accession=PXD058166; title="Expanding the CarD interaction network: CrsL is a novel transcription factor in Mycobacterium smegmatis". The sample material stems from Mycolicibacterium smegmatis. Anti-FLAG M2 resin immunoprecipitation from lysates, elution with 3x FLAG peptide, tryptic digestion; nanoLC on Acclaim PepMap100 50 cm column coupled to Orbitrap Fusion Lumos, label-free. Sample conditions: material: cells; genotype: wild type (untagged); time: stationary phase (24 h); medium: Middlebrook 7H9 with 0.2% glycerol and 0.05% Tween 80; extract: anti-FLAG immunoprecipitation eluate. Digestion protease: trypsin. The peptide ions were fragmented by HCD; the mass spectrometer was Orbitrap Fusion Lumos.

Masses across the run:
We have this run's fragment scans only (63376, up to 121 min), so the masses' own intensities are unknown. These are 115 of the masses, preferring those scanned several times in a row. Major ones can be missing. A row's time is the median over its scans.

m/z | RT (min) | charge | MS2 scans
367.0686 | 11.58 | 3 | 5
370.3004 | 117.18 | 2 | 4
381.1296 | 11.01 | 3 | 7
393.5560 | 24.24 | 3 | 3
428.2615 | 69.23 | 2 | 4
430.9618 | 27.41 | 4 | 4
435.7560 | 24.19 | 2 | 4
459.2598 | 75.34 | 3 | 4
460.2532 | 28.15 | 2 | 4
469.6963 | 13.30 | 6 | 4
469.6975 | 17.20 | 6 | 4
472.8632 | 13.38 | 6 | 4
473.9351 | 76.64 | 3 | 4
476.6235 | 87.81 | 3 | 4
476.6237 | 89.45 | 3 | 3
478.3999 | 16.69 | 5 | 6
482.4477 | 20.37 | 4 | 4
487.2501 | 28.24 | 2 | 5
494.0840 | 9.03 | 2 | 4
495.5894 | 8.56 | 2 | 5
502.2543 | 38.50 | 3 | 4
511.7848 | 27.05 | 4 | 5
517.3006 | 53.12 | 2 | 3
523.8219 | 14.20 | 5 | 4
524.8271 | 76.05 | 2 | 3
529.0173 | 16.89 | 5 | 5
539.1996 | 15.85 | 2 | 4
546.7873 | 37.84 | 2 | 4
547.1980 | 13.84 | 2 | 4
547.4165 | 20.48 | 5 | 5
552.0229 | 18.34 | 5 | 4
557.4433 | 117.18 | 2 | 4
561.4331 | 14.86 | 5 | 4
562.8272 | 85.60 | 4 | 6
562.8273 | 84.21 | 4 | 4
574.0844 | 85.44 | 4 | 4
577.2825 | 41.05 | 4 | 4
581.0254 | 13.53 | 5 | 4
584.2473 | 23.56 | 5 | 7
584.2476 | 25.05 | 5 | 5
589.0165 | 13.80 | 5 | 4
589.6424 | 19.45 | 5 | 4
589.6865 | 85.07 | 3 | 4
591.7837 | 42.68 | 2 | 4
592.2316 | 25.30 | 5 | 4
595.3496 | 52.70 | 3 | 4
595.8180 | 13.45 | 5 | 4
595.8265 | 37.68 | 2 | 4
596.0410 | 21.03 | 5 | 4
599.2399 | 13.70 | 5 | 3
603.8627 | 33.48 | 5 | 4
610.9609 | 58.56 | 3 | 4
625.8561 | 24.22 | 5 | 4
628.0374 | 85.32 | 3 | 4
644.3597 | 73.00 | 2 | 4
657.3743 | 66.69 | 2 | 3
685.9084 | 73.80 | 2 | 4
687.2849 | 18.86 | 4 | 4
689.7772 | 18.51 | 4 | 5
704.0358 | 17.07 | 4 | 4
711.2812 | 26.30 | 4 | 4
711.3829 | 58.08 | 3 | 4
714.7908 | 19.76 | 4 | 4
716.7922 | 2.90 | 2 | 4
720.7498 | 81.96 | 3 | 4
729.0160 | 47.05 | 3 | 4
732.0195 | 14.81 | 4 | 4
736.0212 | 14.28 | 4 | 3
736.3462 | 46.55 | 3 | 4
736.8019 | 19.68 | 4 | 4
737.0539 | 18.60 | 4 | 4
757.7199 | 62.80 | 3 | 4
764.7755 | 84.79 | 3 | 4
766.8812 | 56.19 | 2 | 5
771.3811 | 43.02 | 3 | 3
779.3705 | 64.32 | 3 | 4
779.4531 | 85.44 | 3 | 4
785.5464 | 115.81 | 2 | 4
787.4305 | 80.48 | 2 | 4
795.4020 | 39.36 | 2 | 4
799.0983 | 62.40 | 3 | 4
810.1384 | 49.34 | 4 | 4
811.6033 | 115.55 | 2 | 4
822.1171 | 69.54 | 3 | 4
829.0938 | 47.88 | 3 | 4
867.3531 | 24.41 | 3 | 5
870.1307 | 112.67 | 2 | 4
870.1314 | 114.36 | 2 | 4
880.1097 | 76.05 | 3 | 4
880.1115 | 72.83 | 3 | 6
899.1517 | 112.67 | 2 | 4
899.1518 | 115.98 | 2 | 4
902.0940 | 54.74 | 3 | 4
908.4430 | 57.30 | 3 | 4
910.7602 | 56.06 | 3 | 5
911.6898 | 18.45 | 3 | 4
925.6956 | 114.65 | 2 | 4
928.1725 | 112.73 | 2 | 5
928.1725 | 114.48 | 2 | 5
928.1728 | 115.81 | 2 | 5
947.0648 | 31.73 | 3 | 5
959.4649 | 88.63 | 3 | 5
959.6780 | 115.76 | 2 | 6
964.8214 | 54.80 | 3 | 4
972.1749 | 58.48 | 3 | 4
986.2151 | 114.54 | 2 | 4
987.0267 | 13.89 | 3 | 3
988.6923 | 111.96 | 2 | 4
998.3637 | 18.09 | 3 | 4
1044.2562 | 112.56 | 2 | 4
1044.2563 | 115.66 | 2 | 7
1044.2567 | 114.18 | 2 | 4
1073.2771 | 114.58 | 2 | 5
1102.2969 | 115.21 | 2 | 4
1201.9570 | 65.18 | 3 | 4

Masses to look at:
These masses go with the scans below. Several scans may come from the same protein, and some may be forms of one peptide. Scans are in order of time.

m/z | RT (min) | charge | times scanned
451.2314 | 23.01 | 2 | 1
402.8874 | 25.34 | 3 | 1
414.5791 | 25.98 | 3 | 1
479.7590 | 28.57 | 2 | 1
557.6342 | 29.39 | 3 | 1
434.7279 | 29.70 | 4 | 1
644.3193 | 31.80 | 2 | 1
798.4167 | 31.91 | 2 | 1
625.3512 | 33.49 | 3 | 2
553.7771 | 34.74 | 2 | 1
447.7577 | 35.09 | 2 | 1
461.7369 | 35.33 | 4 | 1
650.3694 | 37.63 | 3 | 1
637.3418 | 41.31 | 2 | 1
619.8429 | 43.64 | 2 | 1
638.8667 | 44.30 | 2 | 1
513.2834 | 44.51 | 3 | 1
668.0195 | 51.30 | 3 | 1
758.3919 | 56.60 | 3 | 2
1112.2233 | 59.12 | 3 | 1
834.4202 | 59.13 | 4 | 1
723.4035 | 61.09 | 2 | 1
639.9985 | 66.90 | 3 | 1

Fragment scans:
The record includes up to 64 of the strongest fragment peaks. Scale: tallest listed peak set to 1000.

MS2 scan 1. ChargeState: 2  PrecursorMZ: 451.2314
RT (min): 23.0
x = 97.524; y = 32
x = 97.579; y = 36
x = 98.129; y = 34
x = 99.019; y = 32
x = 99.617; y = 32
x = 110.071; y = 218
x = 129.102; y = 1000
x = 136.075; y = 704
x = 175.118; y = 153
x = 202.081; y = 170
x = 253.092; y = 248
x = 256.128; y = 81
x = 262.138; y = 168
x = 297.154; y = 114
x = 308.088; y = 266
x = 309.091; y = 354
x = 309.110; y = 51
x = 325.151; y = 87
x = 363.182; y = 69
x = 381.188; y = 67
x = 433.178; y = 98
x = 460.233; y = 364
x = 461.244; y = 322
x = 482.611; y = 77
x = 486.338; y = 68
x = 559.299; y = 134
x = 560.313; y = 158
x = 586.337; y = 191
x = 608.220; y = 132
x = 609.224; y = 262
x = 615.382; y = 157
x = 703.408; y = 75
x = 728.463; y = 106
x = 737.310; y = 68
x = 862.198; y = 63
Interpretation: ENVVPGMR
Confidence: highly likely
Protein: Amino acid permease (MSMEG_0781, A0QQJ8)
Ion assignments: 175.118 y1; 363.182 y3; 460.233 y4; 559.299 y5; 325.151 b3-H2O

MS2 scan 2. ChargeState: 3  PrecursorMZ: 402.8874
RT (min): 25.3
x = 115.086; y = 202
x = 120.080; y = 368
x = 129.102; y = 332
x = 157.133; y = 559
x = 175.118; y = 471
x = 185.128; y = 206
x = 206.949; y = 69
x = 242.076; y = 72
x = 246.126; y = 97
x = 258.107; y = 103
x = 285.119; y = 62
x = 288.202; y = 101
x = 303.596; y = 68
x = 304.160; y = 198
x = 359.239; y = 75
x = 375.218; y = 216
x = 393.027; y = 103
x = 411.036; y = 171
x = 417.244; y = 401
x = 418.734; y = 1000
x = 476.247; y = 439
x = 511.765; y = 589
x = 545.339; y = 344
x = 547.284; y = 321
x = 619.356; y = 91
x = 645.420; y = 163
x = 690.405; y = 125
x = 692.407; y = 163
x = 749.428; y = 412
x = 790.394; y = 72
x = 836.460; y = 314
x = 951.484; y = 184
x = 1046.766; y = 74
Interpretation: LAADSGFKLER
Confidence: almost certain
Protein: Methoxy mycolic acid synthase 1 (MSMEG_0913, A0QQX8)
Ion assignments: 175.118 y1; 304.160 y2; 417.244 y3; 545.339 y4; 692.407 y5; 749.428 y6; 375.218 y6 2+; 836.460 y7; 418.734 y7 2+; 951.484 y8; 476.247 y8 2+; 511.765 y9 2+; 547.284 y10 2+; 185.128 b2; 157.133 a2; 258.107 int AAD; 120.080 Imm-F

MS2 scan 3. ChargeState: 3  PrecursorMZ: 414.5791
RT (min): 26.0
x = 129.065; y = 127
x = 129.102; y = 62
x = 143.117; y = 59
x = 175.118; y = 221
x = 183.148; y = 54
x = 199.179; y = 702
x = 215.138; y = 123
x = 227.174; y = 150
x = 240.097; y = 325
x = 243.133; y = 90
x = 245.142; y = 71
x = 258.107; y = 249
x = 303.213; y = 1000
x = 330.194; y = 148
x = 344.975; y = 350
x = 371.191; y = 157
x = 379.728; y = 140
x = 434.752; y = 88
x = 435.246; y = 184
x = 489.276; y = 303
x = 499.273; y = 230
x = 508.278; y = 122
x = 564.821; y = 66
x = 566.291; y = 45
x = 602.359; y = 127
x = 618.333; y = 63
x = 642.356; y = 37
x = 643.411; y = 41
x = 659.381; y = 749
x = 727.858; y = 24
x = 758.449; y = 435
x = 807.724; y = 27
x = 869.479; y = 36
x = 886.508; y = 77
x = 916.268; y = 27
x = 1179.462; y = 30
Interpretation: LLEQVGLADKR
Confidence: almost certain
Protein: ABC transporter, ATP-binding protein (MSMEG_6309, A0R5T8)
Ion assignments: 175.118 y1; 303.213 y2; 489.276 y4; 245.142 y4 2+; 602.359 y5; 659.381 y6; 330.194 y6 2+; 758.449 y7; 379.728 y7 2+; 886.508 y8; 508.278 y9 2+; 564.821 y10 2+; 227.174 b2; 642.356 y6-NH3; 869.479 y8-NH3; 434.752 y8-H2O 2+; 435.246 y8-NH3 2+; 499.273 y9-H2O 2+; 199.179 a2; 215.138 int LE-CO; 240.097 int EQ-H2O; 243.133 int LE; 258.107 int EQ; 371.191 int LEQ

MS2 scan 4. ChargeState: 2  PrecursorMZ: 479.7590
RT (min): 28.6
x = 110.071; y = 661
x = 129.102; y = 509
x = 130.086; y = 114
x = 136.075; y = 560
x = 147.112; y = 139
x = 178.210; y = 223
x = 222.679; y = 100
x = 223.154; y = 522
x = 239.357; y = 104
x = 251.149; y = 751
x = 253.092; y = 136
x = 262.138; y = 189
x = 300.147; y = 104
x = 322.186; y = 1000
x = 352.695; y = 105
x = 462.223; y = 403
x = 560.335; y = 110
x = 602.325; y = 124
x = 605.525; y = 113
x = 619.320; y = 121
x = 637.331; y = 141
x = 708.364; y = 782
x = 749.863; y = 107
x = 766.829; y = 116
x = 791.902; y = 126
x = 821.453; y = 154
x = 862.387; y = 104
Interpretation: HLGLTDFR
Confidence: about even
Protein: DNA replication and repair protein RecF (recF, A0QND8), if the peptide is right
Ion assignments: 322.186 y2; 708.364 y6; 821.453 y7; 251.149 b2; 637.331 b6; 619.320 b6-H2O; 223.154 a2; 110.071 Imm-H

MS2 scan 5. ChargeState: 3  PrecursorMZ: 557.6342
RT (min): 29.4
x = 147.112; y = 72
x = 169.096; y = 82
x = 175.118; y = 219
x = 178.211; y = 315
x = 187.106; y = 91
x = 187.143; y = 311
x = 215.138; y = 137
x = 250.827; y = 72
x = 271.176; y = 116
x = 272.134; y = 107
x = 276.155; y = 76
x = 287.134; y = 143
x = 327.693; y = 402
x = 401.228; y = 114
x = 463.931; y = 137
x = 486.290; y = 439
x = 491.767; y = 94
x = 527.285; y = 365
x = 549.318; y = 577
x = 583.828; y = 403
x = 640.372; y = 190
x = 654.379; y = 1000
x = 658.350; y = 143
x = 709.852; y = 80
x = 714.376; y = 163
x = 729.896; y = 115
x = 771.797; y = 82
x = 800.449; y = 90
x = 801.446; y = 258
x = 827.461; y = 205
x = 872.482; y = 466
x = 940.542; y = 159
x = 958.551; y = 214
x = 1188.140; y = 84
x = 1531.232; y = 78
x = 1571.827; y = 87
Interpretation: no confident match

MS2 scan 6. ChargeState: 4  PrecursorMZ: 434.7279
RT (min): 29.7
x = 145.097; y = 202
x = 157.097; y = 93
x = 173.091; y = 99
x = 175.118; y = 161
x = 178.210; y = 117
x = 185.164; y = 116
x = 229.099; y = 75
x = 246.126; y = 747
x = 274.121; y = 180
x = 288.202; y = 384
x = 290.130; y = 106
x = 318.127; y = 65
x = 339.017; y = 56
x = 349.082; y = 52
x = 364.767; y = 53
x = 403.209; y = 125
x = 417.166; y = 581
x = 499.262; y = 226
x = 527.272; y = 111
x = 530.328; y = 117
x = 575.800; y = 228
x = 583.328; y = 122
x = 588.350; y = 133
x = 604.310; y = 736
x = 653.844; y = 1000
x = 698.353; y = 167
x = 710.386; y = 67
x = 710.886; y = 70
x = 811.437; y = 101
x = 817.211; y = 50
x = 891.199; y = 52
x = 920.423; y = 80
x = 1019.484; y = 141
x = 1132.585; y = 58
Interpretation: GVC[Carbamidomethyl]LVGPHRDDLELR
Confidence: almost certain
Protein: DNA replication and repair protein RecF (recF, A0QND8)
Ion assignments: 175.118 y1; 288.202 y2; 530.328 y4; 527.272 y8 2+; 575.800 y9 2+; 604.310 y10 2+; 403.209 y10 3+; 653.844 y11 2+; 710.386 y12 2+; 157.097 b2; 1132.585 y9-H2O; 246.126 int C[Carbamidomethyl]L-CO; 274.121 int C[Carbamidomethyl]L; 710.886 y12 2+ isotope

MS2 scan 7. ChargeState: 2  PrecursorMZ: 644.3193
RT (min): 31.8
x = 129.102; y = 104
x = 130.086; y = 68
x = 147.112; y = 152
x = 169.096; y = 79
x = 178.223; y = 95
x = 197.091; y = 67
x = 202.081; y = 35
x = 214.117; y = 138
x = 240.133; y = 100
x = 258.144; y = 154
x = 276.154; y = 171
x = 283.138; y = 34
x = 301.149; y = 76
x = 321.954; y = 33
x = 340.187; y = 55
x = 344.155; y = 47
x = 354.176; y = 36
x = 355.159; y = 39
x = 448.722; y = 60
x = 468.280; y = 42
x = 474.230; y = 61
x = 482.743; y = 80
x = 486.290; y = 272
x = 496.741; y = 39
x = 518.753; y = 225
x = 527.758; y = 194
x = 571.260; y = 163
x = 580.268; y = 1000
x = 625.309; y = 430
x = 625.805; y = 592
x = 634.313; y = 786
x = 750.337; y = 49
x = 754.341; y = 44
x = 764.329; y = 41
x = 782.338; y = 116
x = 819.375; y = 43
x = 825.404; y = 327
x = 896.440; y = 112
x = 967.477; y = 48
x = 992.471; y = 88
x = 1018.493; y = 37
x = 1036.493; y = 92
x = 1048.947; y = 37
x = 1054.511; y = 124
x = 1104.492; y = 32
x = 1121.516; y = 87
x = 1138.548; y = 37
Interpretation: no reliable match

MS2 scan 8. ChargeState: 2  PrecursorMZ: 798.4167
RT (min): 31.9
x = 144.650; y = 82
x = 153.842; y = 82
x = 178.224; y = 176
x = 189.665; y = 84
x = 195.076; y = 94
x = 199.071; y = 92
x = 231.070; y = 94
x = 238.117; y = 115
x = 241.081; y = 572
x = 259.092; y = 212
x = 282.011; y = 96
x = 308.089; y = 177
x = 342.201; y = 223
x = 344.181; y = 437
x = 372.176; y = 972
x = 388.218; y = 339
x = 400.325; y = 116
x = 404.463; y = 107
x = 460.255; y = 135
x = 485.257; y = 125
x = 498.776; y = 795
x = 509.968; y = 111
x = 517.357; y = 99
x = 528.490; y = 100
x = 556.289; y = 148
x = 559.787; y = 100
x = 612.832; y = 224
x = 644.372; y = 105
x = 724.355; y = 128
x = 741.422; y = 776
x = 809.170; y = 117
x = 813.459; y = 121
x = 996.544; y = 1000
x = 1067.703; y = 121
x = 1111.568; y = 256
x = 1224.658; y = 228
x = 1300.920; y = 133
Interpretation: [Acetyl]-SEIIDPSAPGKAPSGK
Confidence: highly likely
Protein: Amino acid permease (MSMEG_0781, A0QQJ8)
Ion assignments: 388.218 y4; 644.372 y7; 741.422 y8; 996.544 y11; 498.776 y11 2+; 1111.568 y12; 556.289 y12 2+; 1224.658 y13; 612.832 y13 2+; 259.092 b2; 372.176 b3; 485.257 b4; 241.081 b2-H2O; 344.181 a3; 342.201 int IID

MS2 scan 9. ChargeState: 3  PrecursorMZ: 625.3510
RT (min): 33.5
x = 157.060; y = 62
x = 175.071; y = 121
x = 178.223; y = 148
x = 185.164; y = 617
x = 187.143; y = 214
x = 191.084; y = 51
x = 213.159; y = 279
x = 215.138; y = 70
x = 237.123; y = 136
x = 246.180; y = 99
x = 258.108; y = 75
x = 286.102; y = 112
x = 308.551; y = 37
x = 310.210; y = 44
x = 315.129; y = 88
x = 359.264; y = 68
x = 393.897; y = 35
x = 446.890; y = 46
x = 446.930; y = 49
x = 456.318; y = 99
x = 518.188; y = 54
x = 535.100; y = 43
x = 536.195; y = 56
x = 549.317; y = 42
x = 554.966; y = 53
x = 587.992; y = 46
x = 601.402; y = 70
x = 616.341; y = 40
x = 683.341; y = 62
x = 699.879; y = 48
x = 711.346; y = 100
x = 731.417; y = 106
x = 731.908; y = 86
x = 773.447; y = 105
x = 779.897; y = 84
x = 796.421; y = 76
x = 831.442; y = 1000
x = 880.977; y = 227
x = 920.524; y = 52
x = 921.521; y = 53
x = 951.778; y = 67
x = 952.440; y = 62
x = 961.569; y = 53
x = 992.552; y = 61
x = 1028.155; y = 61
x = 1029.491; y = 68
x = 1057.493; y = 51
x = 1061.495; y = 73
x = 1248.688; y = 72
Interpretation: IVAENVEKAFGDNKVLK
Confidence: almost certain
Protein: ABC transporter, ATP-binding protein (MSMEG_6309, A0R5T8)
Ion assignments: 359.264 y3; 601.402 y5; 773.447 y7; 920.524 y8; 1248.688 y11; 831.442 y15 2+; 880.977 y16 2+; 213.159 b2; 616.341 y11-NH3 2+; 185.164 a2; 315.129 int AEN; 921.521 y8 isotope

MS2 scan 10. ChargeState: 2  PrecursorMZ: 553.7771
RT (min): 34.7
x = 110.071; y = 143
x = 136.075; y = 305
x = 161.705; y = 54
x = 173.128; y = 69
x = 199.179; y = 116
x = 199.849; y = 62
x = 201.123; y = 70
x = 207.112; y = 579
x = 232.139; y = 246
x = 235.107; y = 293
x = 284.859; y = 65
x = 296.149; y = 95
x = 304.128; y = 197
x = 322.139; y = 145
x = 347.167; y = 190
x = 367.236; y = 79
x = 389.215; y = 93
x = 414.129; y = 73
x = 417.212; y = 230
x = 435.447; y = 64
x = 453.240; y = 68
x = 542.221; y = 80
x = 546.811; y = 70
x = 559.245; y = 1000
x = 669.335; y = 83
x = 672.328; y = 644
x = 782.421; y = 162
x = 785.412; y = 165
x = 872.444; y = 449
Interpretation: AYSILPDDGR
Confidence: almost certain
Protein: Methoxy mycolic acid synthase 1 (MSMEG_0913, A0QQX8)
Ion assignments: 232.139 y2; 347.167 y3; 559.245 y5; 672.328 y6; 785.412 y7; 872.444 y8; 235.107 b2; 322.139 b3; 542.221 y5-NH3; 304.128 b3-H2O; 417.212 b4-H2O; 207.112 a2; 173.128 int SI-CO; 201.123 int SI; 136.075 Imm-Y

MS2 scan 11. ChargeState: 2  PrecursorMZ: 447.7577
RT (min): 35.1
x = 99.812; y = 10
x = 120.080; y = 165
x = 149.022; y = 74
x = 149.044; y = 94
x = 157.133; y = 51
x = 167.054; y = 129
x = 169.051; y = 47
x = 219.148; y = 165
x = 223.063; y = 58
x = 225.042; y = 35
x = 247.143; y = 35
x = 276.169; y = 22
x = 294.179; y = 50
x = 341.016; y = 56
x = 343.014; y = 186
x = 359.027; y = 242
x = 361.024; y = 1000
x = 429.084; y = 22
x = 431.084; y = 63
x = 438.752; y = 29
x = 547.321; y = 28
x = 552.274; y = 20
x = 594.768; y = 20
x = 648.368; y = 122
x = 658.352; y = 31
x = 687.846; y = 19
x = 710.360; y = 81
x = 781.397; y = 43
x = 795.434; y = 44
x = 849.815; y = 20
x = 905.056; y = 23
Interpretation: FVTTIGTR
Confidence: about even
Protein: DNA-binding protein (MSMEG_6368, A0R5Z4), if the peptide is right
Ion assignments: 276.169 y2; 547.321 y5; 648.368 y6; 247.143 b2; 219.148 a2; 438.752 p-H2O 2+; 120.080 Imm-F

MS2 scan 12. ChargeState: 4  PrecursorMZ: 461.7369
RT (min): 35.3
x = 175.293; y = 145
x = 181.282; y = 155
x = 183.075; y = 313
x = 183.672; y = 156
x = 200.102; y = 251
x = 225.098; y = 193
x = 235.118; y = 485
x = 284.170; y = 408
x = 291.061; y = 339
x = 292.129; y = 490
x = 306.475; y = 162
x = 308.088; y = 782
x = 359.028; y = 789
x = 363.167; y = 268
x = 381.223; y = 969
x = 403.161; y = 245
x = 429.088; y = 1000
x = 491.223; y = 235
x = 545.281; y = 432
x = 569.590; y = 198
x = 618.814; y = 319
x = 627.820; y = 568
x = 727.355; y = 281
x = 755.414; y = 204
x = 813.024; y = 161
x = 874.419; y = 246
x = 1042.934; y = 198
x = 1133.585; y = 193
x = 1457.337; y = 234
Interpretation: AQSGFVFQSHNLFPHK
Confidence: highly likely
Protein: ABC transporter, ATP-binding protein (MSMEG_6309, A0R5T8)
Ion assignments: 284.170 y2; 381.223 y3; 755.414 y6; 627.820 y10 2+; 200.102 b2; 491.223 b5; 545.281 y9-H2O 2+; 618.814 y10-H2O 2+; 183.075 b2-NH3; 292.129 int SGF; 363.167 int FQS

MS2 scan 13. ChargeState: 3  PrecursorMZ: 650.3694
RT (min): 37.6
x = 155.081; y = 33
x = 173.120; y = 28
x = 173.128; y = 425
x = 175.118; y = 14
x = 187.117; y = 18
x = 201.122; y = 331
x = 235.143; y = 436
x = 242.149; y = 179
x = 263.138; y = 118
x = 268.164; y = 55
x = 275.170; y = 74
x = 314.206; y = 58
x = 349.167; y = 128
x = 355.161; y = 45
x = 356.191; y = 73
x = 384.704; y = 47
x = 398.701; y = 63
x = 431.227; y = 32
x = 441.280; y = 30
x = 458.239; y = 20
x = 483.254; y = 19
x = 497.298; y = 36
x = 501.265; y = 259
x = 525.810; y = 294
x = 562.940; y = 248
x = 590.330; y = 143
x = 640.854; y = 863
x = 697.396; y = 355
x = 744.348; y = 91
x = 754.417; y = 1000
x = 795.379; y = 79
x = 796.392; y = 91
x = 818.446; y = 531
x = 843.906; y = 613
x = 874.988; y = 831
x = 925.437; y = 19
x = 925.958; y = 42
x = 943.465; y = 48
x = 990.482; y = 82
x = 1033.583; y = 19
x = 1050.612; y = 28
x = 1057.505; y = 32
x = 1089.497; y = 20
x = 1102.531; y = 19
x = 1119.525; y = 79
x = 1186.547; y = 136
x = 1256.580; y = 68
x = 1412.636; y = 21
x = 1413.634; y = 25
Interpretation: TVLQNITEGPIVAQGRPR
Confidence: almost certain
Protein: ABC transporter, ATP-binding protein (MSMEG_6309, A0R5T8)
Ion assignments: 175.118 y1; 497.298 y9 2+; 1050.612 y10; 525.810 y10 2+; 590.330 y11 2+; 640.854 y12 2+; 697.396 y13 2+; 754.417 y14 2+; 818.446 y15 2+; 874.988 y16 2+; 201.122 b2; 314.206 b3; 1033.583 y10-NH3; 173.128 a2; 155.081 int GP; 242.149 int LQ; 268.164 int GPI; 356.191 int LQN
Probable second peptide in the scan: VYPGLYHEVFNEPEQK, 3+, precursor 650.32. Ions: 263.138 b2; 275.170 y2; 501.265 y4; 744.348 y6; 990.482 y8; 1119.525 y9; 1256.580 y10

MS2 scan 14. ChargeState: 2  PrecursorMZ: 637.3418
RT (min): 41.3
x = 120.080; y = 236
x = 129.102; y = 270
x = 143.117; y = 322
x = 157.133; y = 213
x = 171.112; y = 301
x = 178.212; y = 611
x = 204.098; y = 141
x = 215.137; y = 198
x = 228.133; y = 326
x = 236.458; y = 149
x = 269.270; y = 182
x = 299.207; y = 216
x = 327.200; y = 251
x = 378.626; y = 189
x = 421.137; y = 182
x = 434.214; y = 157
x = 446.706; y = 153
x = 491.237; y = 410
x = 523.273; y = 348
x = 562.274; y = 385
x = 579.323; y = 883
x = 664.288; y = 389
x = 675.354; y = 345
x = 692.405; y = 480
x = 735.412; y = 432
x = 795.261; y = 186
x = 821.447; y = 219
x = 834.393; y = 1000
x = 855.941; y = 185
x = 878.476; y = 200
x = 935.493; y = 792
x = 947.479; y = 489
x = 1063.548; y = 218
Interpretation: GGLVLGLEDSASR
Confidence: highly likely
Protein: Zinc protease PepR (MSMEI_2594, I7G0G1)
Ion assignments: 664.288 y6; 834.393 y8; 947.479 y9; 228.133 b3; 327.200 b4; 299.207 a4
Probable second peptide in the scan: IHNTLVGIQGGEIAAVYR, 3+, precursor 637.69. Ions: 579.323 b5; 692.405 y6; 735.412 b7; 821.447 y7; 878.476 y8; 935.493 y9; 1063.548 y10

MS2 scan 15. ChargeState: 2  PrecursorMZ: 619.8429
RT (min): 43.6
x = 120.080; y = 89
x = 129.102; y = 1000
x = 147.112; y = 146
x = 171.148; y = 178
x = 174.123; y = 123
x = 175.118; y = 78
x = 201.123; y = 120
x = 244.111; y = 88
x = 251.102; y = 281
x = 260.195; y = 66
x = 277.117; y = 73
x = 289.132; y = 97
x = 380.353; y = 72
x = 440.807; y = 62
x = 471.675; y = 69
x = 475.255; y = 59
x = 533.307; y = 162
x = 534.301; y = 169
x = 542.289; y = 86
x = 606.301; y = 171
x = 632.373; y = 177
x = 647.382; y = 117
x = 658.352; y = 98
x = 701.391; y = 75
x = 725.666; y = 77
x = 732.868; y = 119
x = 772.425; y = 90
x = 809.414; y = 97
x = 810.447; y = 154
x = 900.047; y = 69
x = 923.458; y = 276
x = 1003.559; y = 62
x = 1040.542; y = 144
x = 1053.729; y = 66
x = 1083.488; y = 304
Interpretation: VVTEYLPYVR
Confidence: almost certain
Protein: Zinc protease PepR (MSMEI_2594, I7G0G1)
Ion assignments: 175.118 y1; 534.301 y4; 647.382 y5; 810.447 y6; 1040.542 y8; 171.148 a2

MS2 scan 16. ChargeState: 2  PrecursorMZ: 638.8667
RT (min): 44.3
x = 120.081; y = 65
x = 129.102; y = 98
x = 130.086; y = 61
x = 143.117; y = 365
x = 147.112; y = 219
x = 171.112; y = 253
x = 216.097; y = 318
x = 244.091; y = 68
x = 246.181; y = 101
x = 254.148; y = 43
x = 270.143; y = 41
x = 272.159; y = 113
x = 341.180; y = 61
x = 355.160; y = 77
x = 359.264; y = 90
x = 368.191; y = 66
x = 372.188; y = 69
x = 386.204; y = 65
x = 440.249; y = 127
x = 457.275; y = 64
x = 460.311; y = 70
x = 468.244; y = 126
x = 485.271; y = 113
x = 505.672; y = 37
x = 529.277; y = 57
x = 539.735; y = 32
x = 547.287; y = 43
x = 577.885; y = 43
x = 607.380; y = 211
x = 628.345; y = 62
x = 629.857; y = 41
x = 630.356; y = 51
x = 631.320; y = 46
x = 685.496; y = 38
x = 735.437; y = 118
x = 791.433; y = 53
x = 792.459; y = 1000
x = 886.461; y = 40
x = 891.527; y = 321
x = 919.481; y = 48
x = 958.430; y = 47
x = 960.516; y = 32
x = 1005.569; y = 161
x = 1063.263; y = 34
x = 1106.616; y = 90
Interpretation: GITNVGQFTLVK
Confidence: almost certain
Protein: Methoxy mycolic acid synthase 1 (MSMEG_0913, A0QQX8)
Ion assignments: 147.112 y1; 246.181 y2; 359.264 y3; 460.311 y4; 607.380 y5; 735.437 y6; 792.459 y7; 891.527 y8; 1005.569 y9; 1106.616 y10; 171.112 b2; 272.159 b3; 386.204 b4; 485.271 b5; 129.102 y1-H2O; 130.086 y1-NH3; 254.148 b3-H2O; 368.191 b4-H2O; 468.244 b5-NH3; 143.117 a2; 457.275 a5; 629.857 p-H2O 2+; 630.356 p-NH3 2+; 216.097 int TN; 372.188 int TNVG; 120.081 Imm-F

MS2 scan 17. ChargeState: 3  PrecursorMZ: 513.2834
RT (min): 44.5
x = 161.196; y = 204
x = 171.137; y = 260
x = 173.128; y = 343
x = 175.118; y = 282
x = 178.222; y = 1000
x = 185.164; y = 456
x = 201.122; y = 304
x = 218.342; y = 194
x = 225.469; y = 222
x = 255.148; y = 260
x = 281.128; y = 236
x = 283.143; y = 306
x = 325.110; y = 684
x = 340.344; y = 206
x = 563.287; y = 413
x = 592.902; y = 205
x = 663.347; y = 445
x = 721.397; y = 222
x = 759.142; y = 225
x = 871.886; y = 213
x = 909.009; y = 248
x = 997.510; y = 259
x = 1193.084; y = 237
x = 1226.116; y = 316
Interpretation: IVSIGAFEAFKAER
Confidence: highly likely
Protein: Methoxy mycolic acid synthase 1 (MSMEG_0913, A0QQX8)
Ion assignments: 175.118 y1; 721.397 y6; 997.510 y8; 563.287 y10 2+; 663.347 y12 2+; 185.164 a2

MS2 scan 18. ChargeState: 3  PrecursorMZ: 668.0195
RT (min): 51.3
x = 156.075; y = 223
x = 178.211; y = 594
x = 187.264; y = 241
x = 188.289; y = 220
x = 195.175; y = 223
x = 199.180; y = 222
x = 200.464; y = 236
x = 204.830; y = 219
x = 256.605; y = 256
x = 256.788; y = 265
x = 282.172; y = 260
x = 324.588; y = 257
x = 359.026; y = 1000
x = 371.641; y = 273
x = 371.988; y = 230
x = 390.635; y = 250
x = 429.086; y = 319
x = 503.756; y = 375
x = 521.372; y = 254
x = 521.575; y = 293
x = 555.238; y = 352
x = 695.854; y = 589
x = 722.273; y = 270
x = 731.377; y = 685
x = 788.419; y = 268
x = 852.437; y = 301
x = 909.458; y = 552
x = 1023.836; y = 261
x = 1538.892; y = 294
Interpretation: ALNEIAGVLDTGSLADMRR
Confidence: highly likely
Protein: Substrate-binding region of ABC-type glycine betaine transport system (lpqZ, I7GDF8)
Ion assignments: 503.756 y9 2+; 695.854 y13 2+; 731.377 y14 2+; 852.437 y16 2+; 909.458 y17 2+

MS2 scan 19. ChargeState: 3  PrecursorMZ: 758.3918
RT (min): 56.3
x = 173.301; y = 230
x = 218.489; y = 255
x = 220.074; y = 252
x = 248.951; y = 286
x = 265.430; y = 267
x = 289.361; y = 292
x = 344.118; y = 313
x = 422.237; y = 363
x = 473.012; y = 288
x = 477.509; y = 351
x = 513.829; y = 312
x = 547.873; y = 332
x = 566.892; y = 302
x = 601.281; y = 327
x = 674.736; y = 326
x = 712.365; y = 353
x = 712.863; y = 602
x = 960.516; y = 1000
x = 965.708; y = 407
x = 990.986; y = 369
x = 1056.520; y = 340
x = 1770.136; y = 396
Interpretation: unknown

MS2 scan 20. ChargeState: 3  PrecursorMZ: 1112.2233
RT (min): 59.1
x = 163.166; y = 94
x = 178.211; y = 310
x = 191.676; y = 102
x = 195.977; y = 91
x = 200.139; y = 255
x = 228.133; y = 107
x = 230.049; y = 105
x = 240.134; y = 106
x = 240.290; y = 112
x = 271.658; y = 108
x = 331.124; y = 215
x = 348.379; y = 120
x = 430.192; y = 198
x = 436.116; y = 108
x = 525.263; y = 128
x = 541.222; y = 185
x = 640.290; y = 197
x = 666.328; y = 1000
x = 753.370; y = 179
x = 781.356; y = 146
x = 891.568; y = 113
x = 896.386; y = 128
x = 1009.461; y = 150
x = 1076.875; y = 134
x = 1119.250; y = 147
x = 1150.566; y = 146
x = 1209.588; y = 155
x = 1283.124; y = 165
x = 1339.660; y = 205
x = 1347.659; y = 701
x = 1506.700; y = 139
Interpretation: QVSDQVLFTDGGVILEQGTPAAVIDDPQHER
Confidence: highly likely
Protein: ABC transporter, ATP-binding protein (MSMEG_6309, A0R5T8)
Ion assignments: 666.328 y5; 781.356 y6; 896.386 y7; 1009.461 y8; 1347.659 y12; 753.370 y14 2+; 1209.588 y23 2+; 1283.124 y24 2+; 1339.660 y25 2+; 228.133 b2; 430.192 b4; 1150.566 y22-NH3 2+; 541.222 b5-NH3; 640.290 b6-NH3; 200.139 a2; 240.134 int PAA; 331.124 int SDQ

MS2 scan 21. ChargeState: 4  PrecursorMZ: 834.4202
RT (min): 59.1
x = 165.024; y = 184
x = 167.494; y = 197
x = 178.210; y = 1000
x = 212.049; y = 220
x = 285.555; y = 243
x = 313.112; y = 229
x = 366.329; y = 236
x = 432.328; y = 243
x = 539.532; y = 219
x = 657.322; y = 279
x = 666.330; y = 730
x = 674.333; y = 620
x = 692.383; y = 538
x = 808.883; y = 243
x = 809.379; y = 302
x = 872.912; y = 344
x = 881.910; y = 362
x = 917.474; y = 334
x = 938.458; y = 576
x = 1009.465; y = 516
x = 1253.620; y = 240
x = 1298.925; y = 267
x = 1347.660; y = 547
Same neutral mass as scan 20, at another charge and at about the same time. The peaks in common include that scan's y5, y8 and y12.
Interpretation: QVSDQVLFTDGGVILEQGTPAAVIDDPQHER
Confidence: about even
Protein: ABC transporter, ATP-binding protein (MSMEG_6309, A0R5T8), if the peptide is right
Ion assignments: 666.330 y5; 1009.465 y8; 1347.660 y12; 674.333 y12 2+; 881.910 y16 2+; 938.458 y17 2+; 657.322 b6; 917.474 b8; 808.883 y15-NH3 2+; 872.912 y16-H2O 2+; 809.379 y15-NH3 2+ isotope

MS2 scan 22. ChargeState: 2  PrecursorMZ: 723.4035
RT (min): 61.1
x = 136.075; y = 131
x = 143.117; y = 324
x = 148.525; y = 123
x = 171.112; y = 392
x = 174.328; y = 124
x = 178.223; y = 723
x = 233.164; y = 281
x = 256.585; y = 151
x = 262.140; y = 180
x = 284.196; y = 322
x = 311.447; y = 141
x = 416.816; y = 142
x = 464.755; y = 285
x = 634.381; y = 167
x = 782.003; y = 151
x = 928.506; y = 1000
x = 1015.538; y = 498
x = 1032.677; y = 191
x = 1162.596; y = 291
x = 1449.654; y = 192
Interpretation: AVLFSPEDLSLVR
Confidence: highly likely
Protein: DNA replication and repair protein RecF (recF, A0QND8)
Ion assignments: 928.506 y8; 464.755 y8 2+; 1015.538 y9; 1162.596 y10; 171.112 b2; 284.196 b3; 143.117 a2

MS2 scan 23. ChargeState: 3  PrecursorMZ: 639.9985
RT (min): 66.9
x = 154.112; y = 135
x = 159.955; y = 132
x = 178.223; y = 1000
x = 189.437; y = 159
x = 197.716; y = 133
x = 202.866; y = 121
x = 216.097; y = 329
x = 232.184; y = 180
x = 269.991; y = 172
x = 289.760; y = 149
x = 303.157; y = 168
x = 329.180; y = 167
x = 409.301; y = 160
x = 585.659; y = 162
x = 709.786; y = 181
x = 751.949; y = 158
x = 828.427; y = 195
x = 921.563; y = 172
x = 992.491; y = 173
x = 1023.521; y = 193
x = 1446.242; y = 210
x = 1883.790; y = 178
Interpretation: TNLVEALWYSATLGSHR
Confidence: about even
Protein: DNA replication and repair protein RecF (recF, A0QND8), if the peptide is right
Ion assignments: 828.427 y8; 216.097 b2; 329.180 b3

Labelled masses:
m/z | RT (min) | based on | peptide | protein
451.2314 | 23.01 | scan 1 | ENVVPGMR | Amino acid permease (A0QQJ8)
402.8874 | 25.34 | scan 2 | LAADSGFKLER | Methoxy mycolic acid synthase 1 (A0QQX8)
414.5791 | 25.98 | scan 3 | LLEQVGLADKR | ABC transporter, ATP-binding protein (A0R5T8)
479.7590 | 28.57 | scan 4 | HLGLTDFR (uncertain) | recF, if the peptide is right
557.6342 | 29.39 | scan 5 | unlabelled | -
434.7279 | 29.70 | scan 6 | GVC[Carbamidomethyl]LVGPHRDDLELR | recF
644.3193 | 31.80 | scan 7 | unlabelled | -
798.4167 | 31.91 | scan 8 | [Acetyl]-SEIIDPSAPGKAPSGK | Amino acid permease (A0QQJ8)
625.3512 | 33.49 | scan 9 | IVAENVEKAFGDNKVLK | ABC transporter, ATP-binding protein (A0R5T8)
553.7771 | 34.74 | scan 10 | AYSILPDDGR | Methoxy mycolic acid synthase 1 (A0QQX8)
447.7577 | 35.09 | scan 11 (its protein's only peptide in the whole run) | FVTTIGTR (only a guess) | DNA-binding protein (A0R5Z4), if the peptide is right (rests on one peptide)
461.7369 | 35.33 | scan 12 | AQSGFVFQSHNLFPHK | ABC transporter, ATP-binding protein (A0R5T8)
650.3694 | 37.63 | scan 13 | TVLQNITEGPIVAQGRPR | ABC transporter, ATP-binding protein (A0R5T8)
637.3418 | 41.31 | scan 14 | GGLVLGLEDSASR | Zinc protease PepR (I7G0G1)
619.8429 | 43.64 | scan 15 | VVTEYLPYVR | Zinc protease PepR (I7G0G1)
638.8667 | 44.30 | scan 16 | GITNVGQFTLVK | Methoxy mycolic acid synthase 1 (A0QQX8)
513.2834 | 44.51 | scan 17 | IVSIGAFEAFKAER | Methoxy mycolic acid synthase 1 (A0QQX8)
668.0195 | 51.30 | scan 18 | ALNEIAGVLDTGSLADMRR | lpqZ
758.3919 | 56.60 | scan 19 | unlabelled | -
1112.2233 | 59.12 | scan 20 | QVSDQVLFTDGGVILEQGTPAAVIDDPQHER | ABC transporter, ATP-binding protein (A0R5T8)
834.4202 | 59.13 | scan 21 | QVSDQVLFTDGGVILEQGTPAAVIDDPQHER (uncertain) | ABC transporter, ATP-binding protein (A0R5T8), if the peptide is right
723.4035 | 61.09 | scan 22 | AVLFSPEDLSLVR | recF
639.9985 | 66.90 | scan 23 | TNLVEALWYSATLGSHR (uncertain) | recF, if the peptide is right

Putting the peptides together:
- Scans 1 and 8: 2 peptides of Amino acid permease (MSMEG_0781, A0QQJ8). These scans cover residues 2-17 and 356-363 of its 525 residues.
- Scans 2, 10, 16 and 17: 4 peptides of Methoxy mycolic acid synthase 1 (MSMEG_0913, A0QQX8). These scans cover residues 136-149, 157-166, 217-227 and 279-290 of its 290 residues.
- Scans 3, 9, 12, 13 and 20: 5 peptides of ABC transporter, ATP-binding protein (MSMEG_6309, A0R5T8). These scans cover residues 9-25, 91-124, 134-144 and 215-245 of its 257 residues. Scan 21 may belong here too.
- Scans 6 and 22: 2 peptides of DNA replication and repair protein RecF (recF, A0QND8). These scans cover residues 114-126 and 268-282 of its 384 residues. Scans 4 and 23 may belong here too.
- Scans 14 and 15: 2 peptides of Zinc protease PepR (MSMEI_2594, I7G0G1). These scans cover residues 50-59 and 383-395 of its 462 residues.